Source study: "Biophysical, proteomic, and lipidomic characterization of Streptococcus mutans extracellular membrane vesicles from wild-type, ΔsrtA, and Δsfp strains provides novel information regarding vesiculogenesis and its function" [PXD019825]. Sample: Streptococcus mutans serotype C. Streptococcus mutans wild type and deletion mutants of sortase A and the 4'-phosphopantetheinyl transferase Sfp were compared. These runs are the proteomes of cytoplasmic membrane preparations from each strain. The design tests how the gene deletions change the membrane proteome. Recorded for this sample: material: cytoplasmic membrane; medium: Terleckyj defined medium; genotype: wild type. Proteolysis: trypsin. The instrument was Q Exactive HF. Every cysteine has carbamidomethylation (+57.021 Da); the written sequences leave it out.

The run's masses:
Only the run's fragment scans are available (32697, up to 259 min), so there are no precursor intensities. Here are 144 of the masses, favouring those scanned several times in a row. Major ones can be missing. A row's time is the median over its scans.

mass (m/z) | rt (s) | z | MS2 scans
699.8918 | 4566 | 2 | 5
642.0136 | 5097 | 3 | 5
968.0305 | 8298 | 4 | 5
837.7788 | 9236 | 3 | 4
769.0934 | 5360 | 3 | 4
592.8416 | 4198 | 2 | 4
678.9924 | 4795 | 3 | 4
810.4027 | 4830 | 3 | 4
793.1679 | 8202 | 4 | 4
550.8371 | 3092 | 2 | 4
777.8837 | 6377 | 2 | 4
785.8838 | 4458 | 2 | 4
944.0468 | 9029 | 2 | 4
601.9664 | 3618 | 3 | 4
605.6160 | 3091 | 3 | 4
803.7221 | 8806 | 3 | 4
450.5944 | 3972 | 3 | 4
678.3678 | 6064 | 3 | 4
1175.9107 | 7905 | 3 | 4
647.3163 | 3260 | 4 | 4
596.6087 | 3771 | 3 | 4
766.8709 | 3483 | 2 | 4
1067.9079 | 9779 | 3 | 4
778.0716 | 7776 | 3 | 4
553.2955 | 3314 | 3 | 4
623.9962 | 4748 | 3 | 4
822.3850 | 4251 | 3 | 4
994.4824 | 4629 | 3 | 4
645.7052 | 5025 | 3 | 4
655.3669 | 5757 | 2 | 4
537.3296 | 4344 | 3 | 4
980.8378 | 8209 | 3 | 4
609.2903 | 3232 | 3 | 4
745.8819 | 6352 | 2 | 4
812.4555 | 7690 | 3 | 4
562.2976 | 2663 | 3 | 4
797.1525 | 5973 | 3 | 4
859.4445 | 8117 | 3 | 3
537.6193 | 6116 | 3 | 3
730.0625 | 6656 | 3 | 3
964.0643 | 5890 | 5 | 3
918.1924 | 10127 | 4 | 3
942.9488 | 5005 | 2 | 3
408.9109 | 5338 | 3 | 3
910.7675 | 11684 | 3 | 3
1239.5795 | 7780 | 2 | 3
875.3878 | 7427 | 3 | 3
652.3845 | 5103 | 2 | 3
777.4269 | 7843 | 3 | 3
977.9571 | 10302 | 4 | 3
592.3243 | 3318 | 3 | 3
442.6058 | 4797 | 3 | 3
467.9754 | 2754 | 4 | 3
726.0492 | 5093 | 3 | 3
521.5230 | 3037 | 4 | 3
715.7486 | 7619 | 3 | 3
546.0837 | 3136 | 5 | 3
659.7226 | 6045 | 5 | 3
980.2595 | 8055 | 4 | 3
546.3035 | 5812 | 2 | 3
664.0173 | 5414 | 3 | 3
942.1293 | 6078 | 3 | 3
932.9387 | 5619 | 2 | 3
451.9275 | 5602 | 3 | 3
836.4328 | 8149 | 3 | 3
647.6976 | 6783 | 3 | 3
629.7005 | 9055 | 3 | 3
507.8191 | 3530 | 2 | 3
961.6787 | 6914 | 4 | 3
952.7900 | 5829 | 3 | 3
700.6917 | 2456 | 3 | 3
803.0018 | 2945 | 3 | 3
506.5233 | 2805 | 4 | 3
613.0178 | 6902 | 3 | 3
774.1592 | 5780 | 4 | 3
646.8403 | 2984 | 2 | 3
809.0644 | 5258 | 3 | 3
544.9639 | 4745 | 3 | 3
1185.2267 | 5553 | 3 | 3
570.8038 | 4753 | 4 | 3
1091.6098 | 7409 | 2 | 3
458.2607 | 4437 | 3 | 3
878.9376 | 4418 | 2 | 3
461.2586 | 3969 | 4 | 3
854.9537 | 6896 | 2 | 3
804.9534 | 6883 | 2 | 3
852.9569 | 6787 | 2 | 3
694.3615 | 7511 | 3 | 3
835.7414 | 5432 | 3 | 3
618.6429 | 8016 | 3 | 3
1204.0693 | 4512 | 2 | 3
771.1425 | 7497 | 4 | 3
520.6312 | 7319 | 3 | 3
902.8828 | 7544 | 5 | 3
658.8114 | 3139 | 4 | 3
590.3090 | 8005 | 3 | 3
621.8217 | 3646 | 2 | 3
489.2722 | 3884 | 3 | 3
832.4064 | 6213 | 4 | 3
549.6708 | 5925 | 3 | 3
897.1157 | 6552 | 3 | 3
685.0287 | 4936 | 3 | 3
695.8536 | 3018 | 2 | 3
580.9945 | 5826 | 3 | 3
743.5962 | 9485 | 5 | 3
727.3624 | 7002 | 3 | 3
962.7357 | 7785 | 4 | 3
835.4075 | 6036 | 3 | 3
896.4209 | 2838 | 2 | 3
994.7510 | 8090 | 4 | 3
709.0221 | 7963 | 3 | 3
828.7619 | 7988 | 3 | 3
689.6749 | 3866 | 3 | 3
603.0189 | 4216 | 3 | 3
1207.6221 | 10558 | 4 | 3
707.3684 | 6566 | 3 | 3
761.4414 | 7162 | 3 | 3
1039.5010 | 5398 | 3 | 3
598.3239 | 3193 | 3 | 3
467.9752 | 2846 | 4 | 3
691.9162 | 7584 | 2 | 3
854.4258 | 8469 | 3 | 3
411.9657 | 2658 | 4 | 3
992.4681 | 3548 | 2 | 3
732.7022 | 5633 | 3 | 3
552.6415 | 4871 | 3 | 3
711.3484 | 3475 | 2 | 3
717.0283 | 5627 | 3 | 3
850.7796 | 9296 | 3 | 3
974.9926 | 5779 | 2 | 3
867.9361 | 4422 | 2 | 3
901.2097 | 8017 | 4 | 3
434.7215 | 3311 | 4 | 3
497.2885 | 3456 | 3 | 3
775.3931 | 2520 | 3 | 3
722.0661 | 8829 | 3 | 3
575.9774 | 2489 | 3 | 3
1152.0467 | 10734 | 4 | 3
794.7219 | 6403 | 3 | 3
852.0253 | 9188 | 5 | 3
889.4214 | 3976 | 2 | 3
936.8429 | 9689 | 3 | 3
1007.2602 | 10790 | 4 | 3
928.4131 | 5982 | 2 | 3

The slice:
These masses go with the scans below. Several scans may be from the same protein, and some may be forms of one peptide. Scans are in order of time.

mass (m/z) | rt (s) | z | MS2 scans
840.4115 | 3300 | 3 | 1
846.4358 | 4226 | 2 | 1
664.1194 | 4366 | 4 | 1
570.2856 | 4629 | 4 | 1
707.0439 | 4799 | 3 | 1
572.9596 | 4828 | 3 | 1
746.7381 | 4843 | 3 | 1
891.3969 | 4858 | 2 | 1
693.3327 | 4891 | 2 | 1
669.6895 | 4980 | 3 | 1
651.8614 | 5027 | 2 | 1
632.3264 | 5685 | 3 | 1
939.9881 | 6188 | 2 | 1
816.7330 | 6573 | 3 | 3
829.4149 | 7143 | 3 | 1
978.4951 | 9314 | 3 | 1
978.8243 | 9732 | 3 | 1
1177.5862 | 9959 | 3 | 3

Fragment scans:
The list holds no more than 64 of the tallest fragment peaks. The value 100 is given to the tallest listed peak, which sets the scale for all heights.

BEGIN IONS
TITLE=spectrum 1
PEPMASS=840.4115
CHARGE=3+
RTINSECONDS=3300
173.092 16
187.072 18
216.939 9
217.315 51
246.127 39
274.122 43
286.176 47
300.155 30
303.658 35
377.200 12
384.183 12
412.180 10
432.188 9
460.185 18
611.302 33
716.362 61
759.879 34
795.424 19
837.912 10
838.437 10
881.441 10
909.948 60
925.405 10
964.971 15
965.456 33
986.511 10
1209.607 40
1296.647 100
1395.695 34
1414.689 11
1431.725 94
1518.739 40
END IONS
Interpretation: GELCLQGSGVSPGYQNRPELTEK (confidence 90%)
Ion assignments: 187.072 -> b(2), 246.127 -> internal LC-CO, 274.122 -> internal LC, 300.155 -> b(3), 377.200 -> y(3), 432.188 -> a(4), 460.185 -> b(4), 716.362 -> y(12) 2+, 759.879 -> y(13) 2+, 837.912 -> y(15) 2+, 881.441 -> y(16) 2+, 909.948 -> y(17) 2+, 964.971 -> y(18)-H2O 2+, 965.456 -> y(18)-NH3 2+, 986.511 -> y(8), 1414.689 -> y(12)-NH3, 1431.725 -> y(12), 1518.739 -> y(13)
Apparently also in the isolation window: TAIVSGSGNVAIYATEK (2+), giving 173.092 -> b(2), 286.176 -> b(3), 611.302 -> y(5), 795.424 -> y(7), 1209.607 -> y(12), 1296.647 -> y(13)

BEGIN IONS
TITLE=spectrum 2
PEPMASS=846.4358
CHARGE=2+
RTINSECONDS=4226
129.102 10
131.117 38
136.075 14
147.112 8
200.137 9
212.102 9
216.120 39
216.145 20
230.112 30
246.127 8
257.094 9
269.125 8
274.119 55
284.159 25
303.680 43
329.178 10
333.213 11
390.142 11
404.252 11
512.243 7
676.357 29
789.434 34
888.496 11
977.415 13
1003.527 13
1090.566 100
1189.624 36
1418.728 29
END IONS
Interpretation: LCTQVSDVINSAASVK (confidence 99%)
Ion assignments: 129.102 -> y(1)-H2O, 147.112 -> y(1), 212.102 -> internal TQ-H2O, 230.112 -> internal TQ, 246.127 -> a(2), 274.119 -> b(2), 329.178 -> internal TQV, 333.213 -> y(3), 390.142 -> internal CTQ, 404.252 -> y(4), 676.357 -> y(7), 789.434 -> y(8), 888.496 -> y(9), 1003.527 -> y(10), 1090.566 -> y(11), 1189.624 -> y(12), 1418.728 -> y(14)

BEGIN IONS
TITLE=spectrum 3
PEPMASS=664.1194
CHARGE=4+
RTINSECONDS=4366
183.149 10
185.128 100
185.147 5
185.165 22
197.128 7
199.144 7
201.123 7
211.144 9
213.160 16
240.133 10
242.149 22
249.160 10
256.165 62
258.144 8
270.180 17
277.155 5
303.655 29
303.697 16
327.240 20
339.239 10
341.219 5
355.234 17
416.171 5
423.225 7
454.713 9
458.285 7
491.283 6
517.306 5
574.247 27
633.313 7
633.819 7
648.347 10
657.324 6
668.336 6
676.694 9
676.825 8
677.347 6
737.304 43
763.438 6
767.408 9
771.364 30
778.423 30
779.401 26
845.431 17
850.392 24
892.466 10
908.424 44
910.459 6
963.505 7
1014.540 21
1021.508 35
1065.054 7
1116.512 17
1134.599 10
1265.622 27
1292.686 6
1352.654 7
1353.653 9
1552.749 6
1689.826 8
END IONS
Interpretation: LAAVVATPIKHSISPFIHNYAFEK (confidence 99%)
Ion assignments: 183.149 -> internal PI-CO, 185.128 -> b(2), 199.144 -> internal VV, 201.123 -> internal SI, 211.144 -> internal PI, 242.149 -> internal AAV, 256.165 -> b(3), 258.144 -> y(2)-H2O, 270.180 -> internal AVV, 327.240 -> a(4), 339.239 -> internal PIK, 341.219 -> internal AAVV, 355.234 -> b(4), 423.225 -> y(3), 454.713 -> y(7) 2+, 633.313 -> y(10) 2+, 633.819 -> y(10) 2+ iso1, 657.324 -> y(5), 676.694 -> y(17) 3+, 676.825 -> y(11) 2+, 771.364 -> y(6), 845.431 -> y(14) 2+, 908.424 -> y(7), 1014.540 -> y(17) 2+, 1021.508 -> y(8), 1065.054 -> y(18) 2+, 1265.622 -> y(10), 1352.654 -> y(11), 1353.653 -> y(11) iso1, 1552.749 -> y(13), 1689.826 -> y(14)

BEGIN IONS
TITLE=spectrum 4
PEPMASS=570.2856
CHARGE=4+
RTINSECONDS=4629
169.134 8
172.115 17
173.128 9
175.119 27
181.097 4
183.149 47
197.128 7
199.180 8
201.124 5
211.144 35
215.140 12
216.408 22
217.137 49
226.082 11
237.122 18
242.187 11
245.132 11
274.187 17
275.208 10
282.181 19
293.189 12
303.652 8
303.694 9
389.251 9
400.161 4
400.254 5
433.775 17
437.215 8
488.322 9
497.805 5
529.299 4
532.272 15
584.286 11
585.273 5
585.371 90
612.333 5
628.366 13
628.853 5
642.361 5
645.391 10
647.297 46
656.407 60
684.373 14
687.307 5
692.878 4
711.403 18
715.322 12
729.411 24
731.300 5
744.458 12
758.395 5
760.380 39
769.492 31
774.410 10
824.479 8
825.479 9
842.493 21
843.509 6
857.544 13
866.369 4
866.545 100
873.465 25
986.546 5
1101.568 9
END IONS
Interpretation: MLENQDYQFDHLVEQLKK (confidence 90%)
Ion assignments: 217.137 -> a(2), 245.132 -> b(2), 275.208 -> y(2), 497.805 -> y(8) 2+, 628.366 -> y(5)-NH3, 628.853 -> y(10) 2+, 645.391 -> y(5), 684.373 -> y(11)-NH3 2+, 692.878 -> y(11) 2+, 731.300 -> b(6), 744.458 -> y(6), 774.410 -> y(12) 2+, 857.544 -> y(7)
Apparently also in the isolation window: TYSAQTALLIDEEVR (3+), giving 175.119 -> y(1), 274.187 -> y(2), 532.272 -> y(4), 647.297 -> y(5), 760.380 -> y(6), 873.465 -> y(7), 986.546 -> y(8)

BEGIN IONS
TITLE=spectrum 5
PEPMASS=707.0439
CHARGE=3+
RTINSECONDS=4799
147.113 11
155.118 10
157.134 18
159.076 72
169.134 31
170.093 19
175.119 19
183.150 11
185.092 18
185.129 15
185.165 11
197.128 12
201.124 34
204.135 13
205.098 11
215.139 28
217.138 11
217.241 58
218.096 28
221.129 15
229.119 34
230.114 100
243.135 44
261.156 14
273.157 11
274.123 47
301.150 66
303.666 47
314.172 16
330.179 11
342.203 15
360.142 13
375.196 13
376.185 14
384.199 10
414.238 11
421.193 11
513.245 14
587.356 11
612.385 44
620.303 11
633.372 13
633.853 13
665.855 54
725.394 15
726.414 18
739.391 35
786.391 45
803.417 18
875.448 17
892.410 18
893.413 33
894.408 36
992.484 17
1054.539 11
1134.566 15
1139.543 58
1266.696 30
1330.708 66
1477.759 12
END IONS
Interpretation: TGAAIEVFPVEDLNM(+15.99)IQKK (confidence 90%)
Ion assignments: 147.113 -> y(1), 159.076 -> b(2), 230.114 -> b(3), 273.157 -> a(4), 301.150 -> b(4), 314.172 -> internal AIE, 342.203 -> internal IEV, 376.185 -> internal EVF, 414.238 -> b(5), 633.853 -> y(11)-CH4SO 2+, 665.855 -> y(11) 2+, 739.391 -> y(12) 2+, 1330.708 -> y(11), 1477.759 -> y(12)

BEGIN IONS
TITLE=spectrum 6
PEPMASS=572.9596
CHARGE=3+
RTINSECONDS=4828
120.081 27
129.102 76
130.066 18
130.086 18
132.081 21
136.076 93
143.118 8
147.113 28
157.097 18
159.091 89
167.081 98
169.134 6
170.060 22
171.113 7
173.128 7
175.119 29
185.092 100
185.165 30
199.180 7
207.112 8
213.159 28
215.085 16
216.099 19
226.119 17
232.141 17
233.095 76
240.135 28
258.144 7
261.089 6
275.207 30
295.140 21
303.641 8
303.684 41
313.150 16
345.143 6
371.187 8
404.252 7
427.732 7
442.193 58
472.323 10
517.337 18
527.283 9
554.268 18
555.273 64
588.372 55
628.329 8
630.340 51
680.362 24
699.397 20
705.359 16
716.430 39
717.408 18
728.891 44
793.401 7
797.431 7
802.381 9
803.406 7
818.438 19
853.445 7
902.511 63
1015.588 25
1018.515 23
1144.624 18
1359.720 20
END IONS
Interpretation: EMPSQEIWQALEKK (confidence 99%)
Ion assignments: 129.102 -> y(1)-H2O, 130.086 -> y(1)-NH3, 147.113 -> y(1), 159.091 -> Imm-W, 233.095 -> a(2), 261.089 -> b(2), 275.207 -> y(2), 295.140 -> internal PSQ-H2O, 313.150 -> internal PSQ, 345.143 -> internal SQE, 404.252 -> y(3), 442.193 -> internal PSQE, 517.337 -> y(4), 555.273 -> internal PSQEI, 588.372 -> y(5), 628.329 -> y(10)-NH3 2+, 680.362 -> y(11) 2+, 699.397 -> y(6)-NH3, 716.430 -> y(6), 728.891 -> y(12) 2+, 902.511 -> y(7), 1015.588 -> y(8), 1144.624 -> y(9), 1359.720 -> y(11)

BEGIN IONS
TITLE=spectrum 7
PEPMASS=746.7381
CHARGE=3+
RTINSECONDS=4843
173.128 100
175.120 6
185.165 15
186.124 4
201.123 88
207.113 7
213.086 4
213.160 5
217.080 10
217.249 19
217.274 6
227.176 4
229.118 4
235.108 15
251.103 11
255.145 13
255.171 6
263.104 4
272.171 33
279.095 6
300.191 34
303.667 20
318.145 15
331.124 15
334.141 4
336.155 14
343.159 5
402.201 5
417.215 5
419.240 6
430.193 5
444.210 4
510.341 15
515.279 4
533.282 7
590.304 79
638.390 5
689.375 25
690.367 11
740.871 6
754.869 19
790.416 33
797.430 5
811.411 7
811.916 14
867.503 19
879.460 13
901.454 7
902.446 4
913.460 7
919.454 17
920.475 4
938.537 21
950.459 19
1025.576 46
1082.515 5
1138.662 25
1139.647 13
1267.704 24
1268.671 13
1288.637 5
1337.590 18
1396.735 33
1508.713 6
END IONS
Interpretation: SLVLSENVEELSATQQHLIK (confidence 99%)
Ion assignments: 173.128 -> a(2), 185.165 -> internal LV-CO, 201.123 -> b(2), 213.160 -> internal LV, 217.080 -> internal SE, 227.176 -> internal LI, 229.118 -> internal VE, 300.191 -> b(3), 331.124 -> internal SEN, 343.159 -> internal ENV, 430.193 -> internal SENV, 444.210 -> internal LSEN, 510.341 -> y(4), 638.390 -> y(5), 690.367 -> y(12)-NH3 2+, 867.503 -> y(7), 913.460 -> y(16) 2+, 938.537 -> y(8), 1025.576 -> y(9), 1082.515 -> b(10)-H2O, 1138.662 -> y(10), 1267.704 -> y(11), 1396.735 -> y(12)
Apparently also in the isolation window: YATVKPIRDEDGYIYDYETVGNFPR (4+), giving 175.120 -> y(1), 235.108 -> b(2), 272.171 -> y(2), 336.155 -> b(3), 419.240 -> y(3), 533.282 -> y(4), 590.304 -> y(5), 689.375 -> y(6), 790.416 -> y(7)

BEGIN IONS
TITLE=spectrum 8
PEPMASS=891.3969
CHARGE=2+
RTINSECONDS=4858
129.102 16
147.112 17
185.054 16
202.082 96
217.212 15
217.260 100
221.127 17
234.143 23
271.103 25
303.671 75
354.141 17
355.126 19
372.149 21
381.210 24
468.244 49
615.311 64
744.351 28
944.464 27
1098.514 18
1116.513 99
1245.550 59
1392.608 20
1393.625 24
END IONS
Interpretation: SNSTFEGDSIEFSFSK (confidence 99%)
Ion assignments: 129.102 -> y(1)-H2O, 147.112 -> y(1), 185.054 -> b(2)-NH3, 202.082 -> b(2), 234.143 -> y(2), 271.103 -> b(3)-H2O, 372.149 -> b(4)-H2O, 381.210 -> y(3), 468.244 -> y(4), 615.311 -> y(5), 744.351 -> y(6), 944.464 -> y(8), 1098.514 -> y(10)-H2O, 1116.513 -> y(10), 1245.550 -> y(11), 1392.608 -> y(12)

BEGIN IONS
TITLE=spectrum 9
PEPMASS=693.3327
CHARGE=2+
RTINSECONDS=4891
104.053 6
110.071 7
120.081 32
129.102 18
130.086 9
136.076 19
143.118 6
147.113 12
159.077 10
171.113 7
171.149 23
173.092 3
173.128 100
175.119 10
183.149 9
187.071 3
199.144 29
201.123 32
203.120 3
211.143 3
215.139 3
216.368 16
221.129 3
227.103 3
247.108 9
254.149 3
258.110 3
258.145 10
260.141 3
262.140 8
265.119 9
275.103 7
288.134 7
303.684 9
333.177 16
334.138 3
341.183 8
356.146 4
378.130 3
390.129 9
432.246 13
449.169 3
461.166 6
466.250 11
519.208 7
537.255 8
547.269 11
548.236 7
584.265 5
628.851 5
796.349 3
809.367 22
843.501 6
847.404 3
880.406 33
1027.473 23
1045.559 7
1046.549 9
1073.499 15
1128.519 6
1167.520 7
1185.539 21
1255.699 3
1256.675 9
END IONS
Interpretation: SLGTFADFDVADK (confidence 99%)
Ion assignments: 120.081 -> Imm-F, 129.102 -> y(1)-H2O, 130.086 -> y(1)-NH3, 143.118 -> internal LG-CO, 147.113 -> y(1), 159.077 -> internal GT, 171.113 -> internal LG, 173.128 -> a(2), 187.071 -> internal AD, 201.123 -> b(2), 258.145 -> b(3), 262.140 -> y(2), 333.177 -> y(3), 334.138 -> internal FAD, 341.183 -> b(4)-H2O, 378.130 -> internal DFD, 432.246 -> y(4), 449.169 -> internal ADFD, 547.269 -> y(5), 584.265 -> y(11)-H2O 2+, 809.367 -> y(7), 880.406 -> y(8), 1027.473 -> y(9), 1128.519 -> y(10), 1167.520 -> y(11)-H2O, 1185.539 -> y(11)

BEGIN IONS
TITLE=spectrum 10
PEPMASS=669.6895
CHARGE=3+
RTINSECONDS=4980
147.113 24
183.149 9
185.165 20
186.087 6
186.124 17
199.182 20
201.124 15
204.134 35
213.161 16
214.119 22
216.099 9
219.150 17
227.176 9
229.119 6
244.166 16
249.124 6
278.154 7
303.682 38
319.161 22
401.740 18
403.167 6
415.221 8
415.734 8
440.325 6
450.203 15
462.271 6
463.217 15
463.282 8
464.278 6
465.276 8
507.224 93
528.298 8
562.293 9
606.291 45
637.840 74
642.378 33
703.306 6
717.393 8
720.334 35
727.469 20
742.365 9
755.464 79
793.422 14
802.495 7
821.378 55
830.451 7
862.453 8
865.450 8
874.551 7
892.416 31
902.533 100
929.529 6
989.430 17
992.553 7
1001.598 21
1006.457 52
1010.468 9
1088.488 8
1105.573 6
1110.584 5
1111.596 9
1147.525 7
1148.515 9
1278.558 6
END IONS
Interpretation: KVLVSDLFVNATNVGMDGK (confidence 99%)
Ion assignments: 147.113 -> y(1), 185.165 -> internal VL-CO, 186.087 -> internal NA, 186.124 -> y(2)-H2O, 201.124 -> internal DL-CO, 204.134 -> y(2), 213.161 -> internal VL, 214.119 -> internal VN, 216.099 -> internal TN, 229.119 -> internal DL, 319.161 -> y(3), 403.167 -> internal VGMD, 415.221 -> internal LVSD, 440.325 -> b(4), 450.203 -> y(4), 463.217 -> internal SDLF, 507.224 -> y(5), 606.291 -> y(6), 642.378 -> b(6), 703.306 -> y(7)-NH3, 720.334 -> y(7), 727.469 -> a(7), 755.464 -> b(7), 821.378 -> y(8), 892.416 -> y(9), 902.533 -> b(8), 989.430 -> y(10)-NH3, 1001.598 -> b(9), 1006.457 -> y(10), 1088.488 -> y(11)-NH3

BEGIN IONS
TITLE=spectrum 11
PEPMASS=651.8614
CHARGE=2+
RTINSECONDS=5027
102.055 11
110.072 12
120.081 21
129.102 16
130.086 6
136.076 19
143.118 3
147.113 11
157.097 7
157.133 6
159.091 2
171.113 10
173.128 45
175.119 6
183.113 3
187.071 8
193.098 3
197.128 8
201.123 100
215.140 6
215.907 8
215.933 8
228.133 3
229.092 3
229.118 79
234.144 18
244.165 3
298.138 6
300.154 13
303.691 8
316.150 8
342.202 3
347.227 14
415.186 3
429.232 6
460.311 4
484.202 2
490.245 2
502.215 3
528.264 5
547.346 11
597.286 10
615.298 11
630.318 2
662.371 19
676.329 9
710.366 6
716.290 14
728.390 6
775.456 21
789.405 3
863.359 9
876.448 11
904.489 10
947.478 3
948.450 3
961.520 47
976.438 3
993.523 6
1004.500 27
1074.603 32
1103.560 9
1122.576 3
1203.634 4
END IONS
Interpretation: VELGEIDSIISK (confidence 99%)
Ion assignments: 102.055 -> Imm-E, 129.102 -> y(1)-H2O, 130.086 -> y(1)-NH3, 143.118 -> internal LG-CO, 147.113 -> y(1), 171.113 -> internal LG, 187.071 -> internal GE, 201.123 -> a(2), 229.118 -> b(2), 234.144 -> y(2), 298.138 -> internal IDS-H2O, 300.154 -> internal ELG, 316.150 -> internal IDS, 342.202 -> b(3), 347.227 -> y(3), 429.232 -> internal IDSI, 460.311 -> y(4), 528.264 -> b(5), 547.346 -> y(5), 662.371 -> y(6), 775.456 -> y(7), 904.489 -> y(8), 961.520 -> y(9), 1074.603 -> y(10), 1203.634 -> y(11)
Apparently also in the isolation window: SLVGASIWDEVK (2+), giving 676.329 -> y(5), 876.448 -> y(7), 947.478 -> y(8), 1004.500 -> y(9)

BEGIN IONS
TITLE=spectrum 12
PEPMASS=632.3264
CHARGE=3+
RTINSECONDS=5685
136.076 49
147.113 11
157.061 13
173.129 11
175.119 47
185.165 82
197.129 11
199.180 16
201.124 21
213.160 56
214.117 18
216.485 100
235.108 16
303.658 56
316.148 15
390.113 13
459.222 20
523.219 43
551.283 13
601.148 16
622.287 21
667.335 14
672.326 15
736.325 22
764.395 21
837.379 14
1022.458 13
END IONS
Interpretation: VLVSDLFVNATNVGM(+15.99)DGK (confidence 90%)
Ion assignments: 147.113 -> y(1), 185.165 -> a(2), 213.160 -> b(2), 316.148 -> internal SDL, 459.222 -> y(5)-CH4SO, 523.219 -> y(5), 622.287 -> y(6), 736.325 -> y(7), 837.379 -> y(8), 1022.458 -> y(10)

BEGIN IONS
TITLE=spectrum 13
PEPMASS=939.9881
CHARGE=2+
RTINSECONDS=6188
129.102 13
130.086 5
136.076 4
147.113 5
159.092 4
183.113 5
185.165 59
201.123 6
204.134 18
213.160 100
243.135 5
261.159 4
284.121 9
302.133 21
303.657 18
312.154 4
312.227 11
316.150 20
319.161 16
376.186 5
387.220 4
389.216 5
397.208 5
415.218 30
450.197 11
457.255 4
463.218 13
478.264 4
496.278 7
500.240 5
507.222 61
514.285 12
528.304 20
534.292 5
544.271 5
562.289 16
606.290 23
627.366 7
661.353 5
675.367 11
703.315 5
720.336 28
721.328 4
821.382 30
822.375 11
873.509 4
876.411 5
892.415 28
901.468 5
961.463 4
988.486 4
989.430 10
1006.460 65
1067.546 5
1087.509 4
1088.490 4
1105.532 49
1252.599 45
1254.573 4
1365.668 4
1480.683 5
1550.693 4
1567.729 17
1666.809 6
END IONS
Compared with scan 12, the neutral mass is about 16.00 Da lighter. Shared peaks include scan 12's b(2) and y(1). Moved by the same mass: that scan's y(5) to 507.222, y(6) to 606.290, y(7) to 720.336, y(8) to 821.382, y(10) to 1006.460.
Interpretation: VLVSDLFVNATNVGMDGK (confidence 99%)
Ion assignments: 129.102 -> y(1)-H2O, 130.086 -> y(1)-NH3, 147.113 -> y(1), 185.165 -> a(2), 204.134 -> y(2), 213.160 -> b(2), 261.159 -> internal LF, 302.133 -> y(3)-NH3, 312.227 -> b(3), 316.150 -> internal SDL, 319.161 -> y(3), 376.186 -> internal DLF, 415.218 -> internal LVSD, 450.197 -> y(4), 463.218 -> internal SDLF, 496.278 -> b(5)-H2O, 507.222 -> y(5), 514.285 -> b(5), 606.290 -> y(6), 627.366 -> b(6), 720.336 -> y(7), 821.382 -> y(8), 873.509 -> b(8), 892.415 -> y(9), 989.430 -> y(10)-NH3, 1006.460 -> y(10), 1087.509 -> y(11)-H2O, 1105.532 -> y(11), 1252.599 -> y(12), 1365.668 -> y(13), 1567.729 -> y(15), 1666.809 -> y(16)

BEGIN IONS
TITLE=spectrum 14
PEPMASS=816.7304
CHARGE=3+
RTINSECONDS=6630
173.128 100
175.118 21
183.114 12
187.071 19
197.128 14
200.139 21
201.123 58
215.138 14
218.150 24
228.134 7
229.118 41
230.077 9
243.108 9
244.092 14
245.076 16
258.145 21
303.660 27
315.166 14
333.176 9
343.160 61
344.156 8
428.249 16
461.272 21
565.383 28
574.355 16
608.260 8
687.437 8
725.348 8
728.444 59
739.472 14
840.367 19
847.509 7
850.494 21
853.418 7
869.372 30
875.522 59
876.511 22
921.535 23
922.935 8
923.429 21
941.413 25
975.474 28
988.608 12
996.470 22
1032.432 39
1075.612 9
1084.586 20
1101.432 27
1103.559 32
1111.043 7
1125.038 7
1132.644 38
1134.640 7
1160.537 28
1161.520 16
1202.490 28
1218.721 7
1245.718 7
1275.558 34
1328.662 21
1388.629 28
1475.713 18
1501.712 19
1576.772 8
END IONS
Interpretation: IDNIFTNQLLDKYNFCWSR with an M+1 precursor (confidence 98%)
Ion assignments: 175.118 -> y(1), 201.123 -> a(2), 229.118 -> b(2), 315.166 -> a(3), 343.160 -> b(3), 344.156 -> internal TNQ, 608.260 -> y(4), 869.372 -> y(6), 922.935 -> y(14) 2+, 923.429 -> y(14) 2+ iso1, 996.470 -> y(15) 2+, 1032.432 -> y(7), 1160.537 -> y(8), 1275.558 -> y(9), 1388.629 -> y(10), 1501.712 -> y(11)

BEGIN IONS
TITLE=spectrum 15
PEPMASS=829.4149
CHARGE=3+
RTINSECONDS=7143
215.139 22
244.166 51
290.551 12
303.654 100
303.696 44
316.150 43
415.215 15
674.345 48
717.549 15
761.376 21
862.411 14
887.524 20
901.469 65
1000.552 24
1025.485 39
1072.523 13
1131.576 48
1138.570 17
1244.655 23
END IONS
Interpretation: ELDSSELNLAYIIYTSGSTGQPK (confidence 90%)
Ion assignments: 215.139 -> a(2), 244.166 -> y(2), 674.345 -> y(7), 761.376 -> y(8), 1025.485 -> y(10), 1138.570 -> y(11)
Apparently also in the isolation window: SDIVLMVLNAEEGIR (2+), giving 316.150 -> b(3), 415.215 -> b(4), 901.469 -> y(8), 1131.576 -> y(10), 1244.655 -> y(11)

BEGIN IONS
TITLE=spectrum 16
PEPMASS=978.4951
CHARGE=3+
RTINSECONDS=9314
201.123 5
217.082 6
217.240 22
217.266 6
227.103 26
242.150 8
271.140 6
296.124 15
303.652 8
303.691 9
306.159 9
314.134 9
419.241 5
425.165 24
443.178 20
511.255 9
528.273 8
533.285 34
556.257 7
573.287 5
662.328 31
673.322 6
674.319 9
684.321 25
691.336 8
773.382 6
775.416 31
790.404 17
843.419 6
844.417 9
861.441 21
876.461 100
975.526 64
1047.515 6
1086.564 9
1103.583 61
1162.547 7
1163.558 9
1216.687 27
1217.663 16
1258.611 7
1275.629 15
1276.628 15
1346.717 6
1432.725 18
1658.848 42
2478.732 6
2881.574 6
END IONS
Interpretation: TGVNGVYVAWDIPESELQVTLENIMR (confidence 99%)
Ion assignments: 201.123 -> internal VT, 217.082 -> internal ES, 227.103 -> internal PE, 242.150 -> internal LQ, 271.140 -> internal GVN, 296.124 -> internal PES-H2O, 306.159 -> y(2), 314.134 -> internal PES, 419.241 -> y(3), 443.178 -> internal PESE, 511.255 -> b(6)-NH3, 528.273 -> b(6), 533.285 -> y(4), 556.257 -> internal PESEL, 662.328 -> y(5), 673.322 -> b(7)-H2O, 674.319 -> b(7)-NH3, 684.321 -> internal PESELQ, 691.336 -> b(7), 773.382 -> b(8)-NH3, 775.416 -> y(6), 790.404 -> b(8), 843.419 -> b(9)-H2O, 844.417 -> b(9)-NH3, 861.441 -> b(9), 876.461 -> y(7), 975.526 -> y(8), 1047.515 -> b(10), 1086.564 -> y(9)-NH3, 1103.583 -> y(9), 1162.547 -> b(11), 1163.558 -> b(11) iso1, 1216.687 -> y(10), 1258.611 -> b(12)-NH3, 1275.629 -> b(12), 1276.628 -> b(12) iso1, 1432.725 -> y(12), 1658.848 -> y(14)

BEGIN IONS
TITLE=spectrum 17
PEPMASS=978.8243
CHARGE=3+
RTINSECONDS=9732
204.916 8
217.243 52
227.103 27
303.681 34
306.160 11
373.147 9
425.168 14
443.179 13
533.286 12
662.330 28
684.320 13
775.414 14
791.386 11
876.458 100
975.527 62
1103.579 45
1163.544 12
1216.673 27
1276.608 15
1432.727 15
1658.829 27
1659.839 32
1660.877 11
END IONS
Compared with scan 16, the neutral mass is about 0.99 Da heavier. Shared peaks include that scan's y(5), y(6), y(7), y(8), y(9), y(10), y(12) and y(14). Shifted by that mass: that scan's b(8) to 791.386, b(11) to 1163.544, b(12) to 1276.608.
Interpretation: TGVN(+0.98)GVYVAWDIPESELQVTLENIMR (confidence 80%)
Ion assignments: 227.103 -> internal PE, 306.160 -> y(2), 373.147 -> internal AWD, 443.179 -> internal PESE, 533.286 -> y(4), 662.330 -> y(5), 684.320 -> internal PESELQ, 775.414 -> y(6), 791.386 -> b(8), 876.458 -> y(7), 975.527 -> y(8), 1103.579 -> y(9), 1163.544 -> b(11), 1216.673 -> y(10), 1276.608 -> b(12), 1432.727 -> y(12), 1658.829 -> y(14), 1659.839 -> y(14) iso1

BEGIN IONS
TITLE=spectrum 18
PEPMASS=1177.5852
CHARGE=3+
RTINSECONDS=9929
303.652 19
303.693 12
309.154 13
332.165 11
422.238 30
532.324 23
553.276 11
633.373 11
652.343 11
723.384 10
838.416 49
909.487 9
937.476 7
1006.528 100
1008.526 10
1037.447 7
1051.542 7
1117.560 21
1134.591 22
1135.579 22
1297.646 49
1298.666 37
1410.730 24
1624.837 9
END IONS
Interpretation: SMIINDSFEFPPNLMVADVIYQPFETPFLR (confidence 90%)
Ion assignments: 309.154 -> internal PPN, 332.165 -> b(3), 422.238 -> internal PPNL, 532.324 -> y(4), 553.276 -> internal PPNLM, 633.373 -> y(5), 652.343 -> internal PPNLMV, 909.487 -> y(7), 1006.528 -> y(8), 1037.447 -> b(9), 1117.560 -> y(9)-NH3, 1134.591 -> y(9), 1297.646 -> y(10), 1410.730 -> y(11), 1624.837 -> y(13)

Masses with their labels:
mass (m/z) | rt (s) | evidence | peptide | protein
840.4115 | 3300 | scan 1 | GELCLQGSGVSPGYQNRPELTEK | bacD
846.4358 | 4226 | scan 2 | LCTQVSDVINSAASVK | bacD
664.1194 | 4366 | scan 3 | LAAVVATPIKHSISPFIHNYAFEK | aroE
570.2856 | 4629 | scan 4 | MLENQDYQFDHLVEQLKK | bacD
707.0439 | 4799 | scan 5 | TGAAIEVFPVEDLNM(+15.99)IQKK | aroE
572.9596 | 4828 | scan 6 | EMPSQEIWQALEKK | aroE
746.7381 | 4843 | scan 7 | SLVLSENVEELSATQQHLIK | bacD
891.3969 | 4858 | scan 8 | SNSTFEGDSIEFSFSK | bacD
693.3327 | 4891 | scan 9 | SLGTFADFDVADK | aroE
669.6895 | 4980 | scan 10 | KVLVSDLFVNATNVGMDGK | aroE
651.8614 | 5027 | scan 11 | VELGEIDSIISK | bacD
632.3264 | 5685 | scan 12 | VLVSDLFVNATNVGM(+15.99)DGK | aroE
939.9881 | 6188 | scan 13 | VLVSDLFVNATNVGMDGK | aroE
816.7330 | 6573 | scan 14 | IDNIFTNQLLDKYNFCWSR with an M+1 precursor | bacD
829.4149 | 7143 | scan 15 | ELDSSELNLAYIIYTSGSTGQPK | bacD
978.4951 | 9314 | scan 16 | TGVNGVYVAWDIPESELQVTLENIMR | a variant or close relative of aroE
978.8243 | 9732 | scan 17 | TGVN(+0.98)GVYVAWDIPESELQVTLENIMR (uncertain) | a variant or close relative of aroE, if the peptide is right
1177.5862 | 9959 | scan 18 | SMIINDSFEFPPNLMVADVIYQPFETPFLR | aroE

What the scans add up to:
- Scans 1, 2, 4, 7, 8, 11, 14 and 15: 8 peptides of Bacitracin synthetase (bacD, Q8DTJ8). These scans cover residues 289-304, 393-410, 631-653, 829-851, 896-907, 987-1006, 1181-1196 and 1418-1436 of its 1455 residues.
- Scans 3, 5, 6, 9, 10, 12, 13, 16 and 18: 8 peptides of Shikimate dehydrogenase (NADP(+)) (aroE, Q8DUW3) or of its close relatives. Scan 17 may belong here too.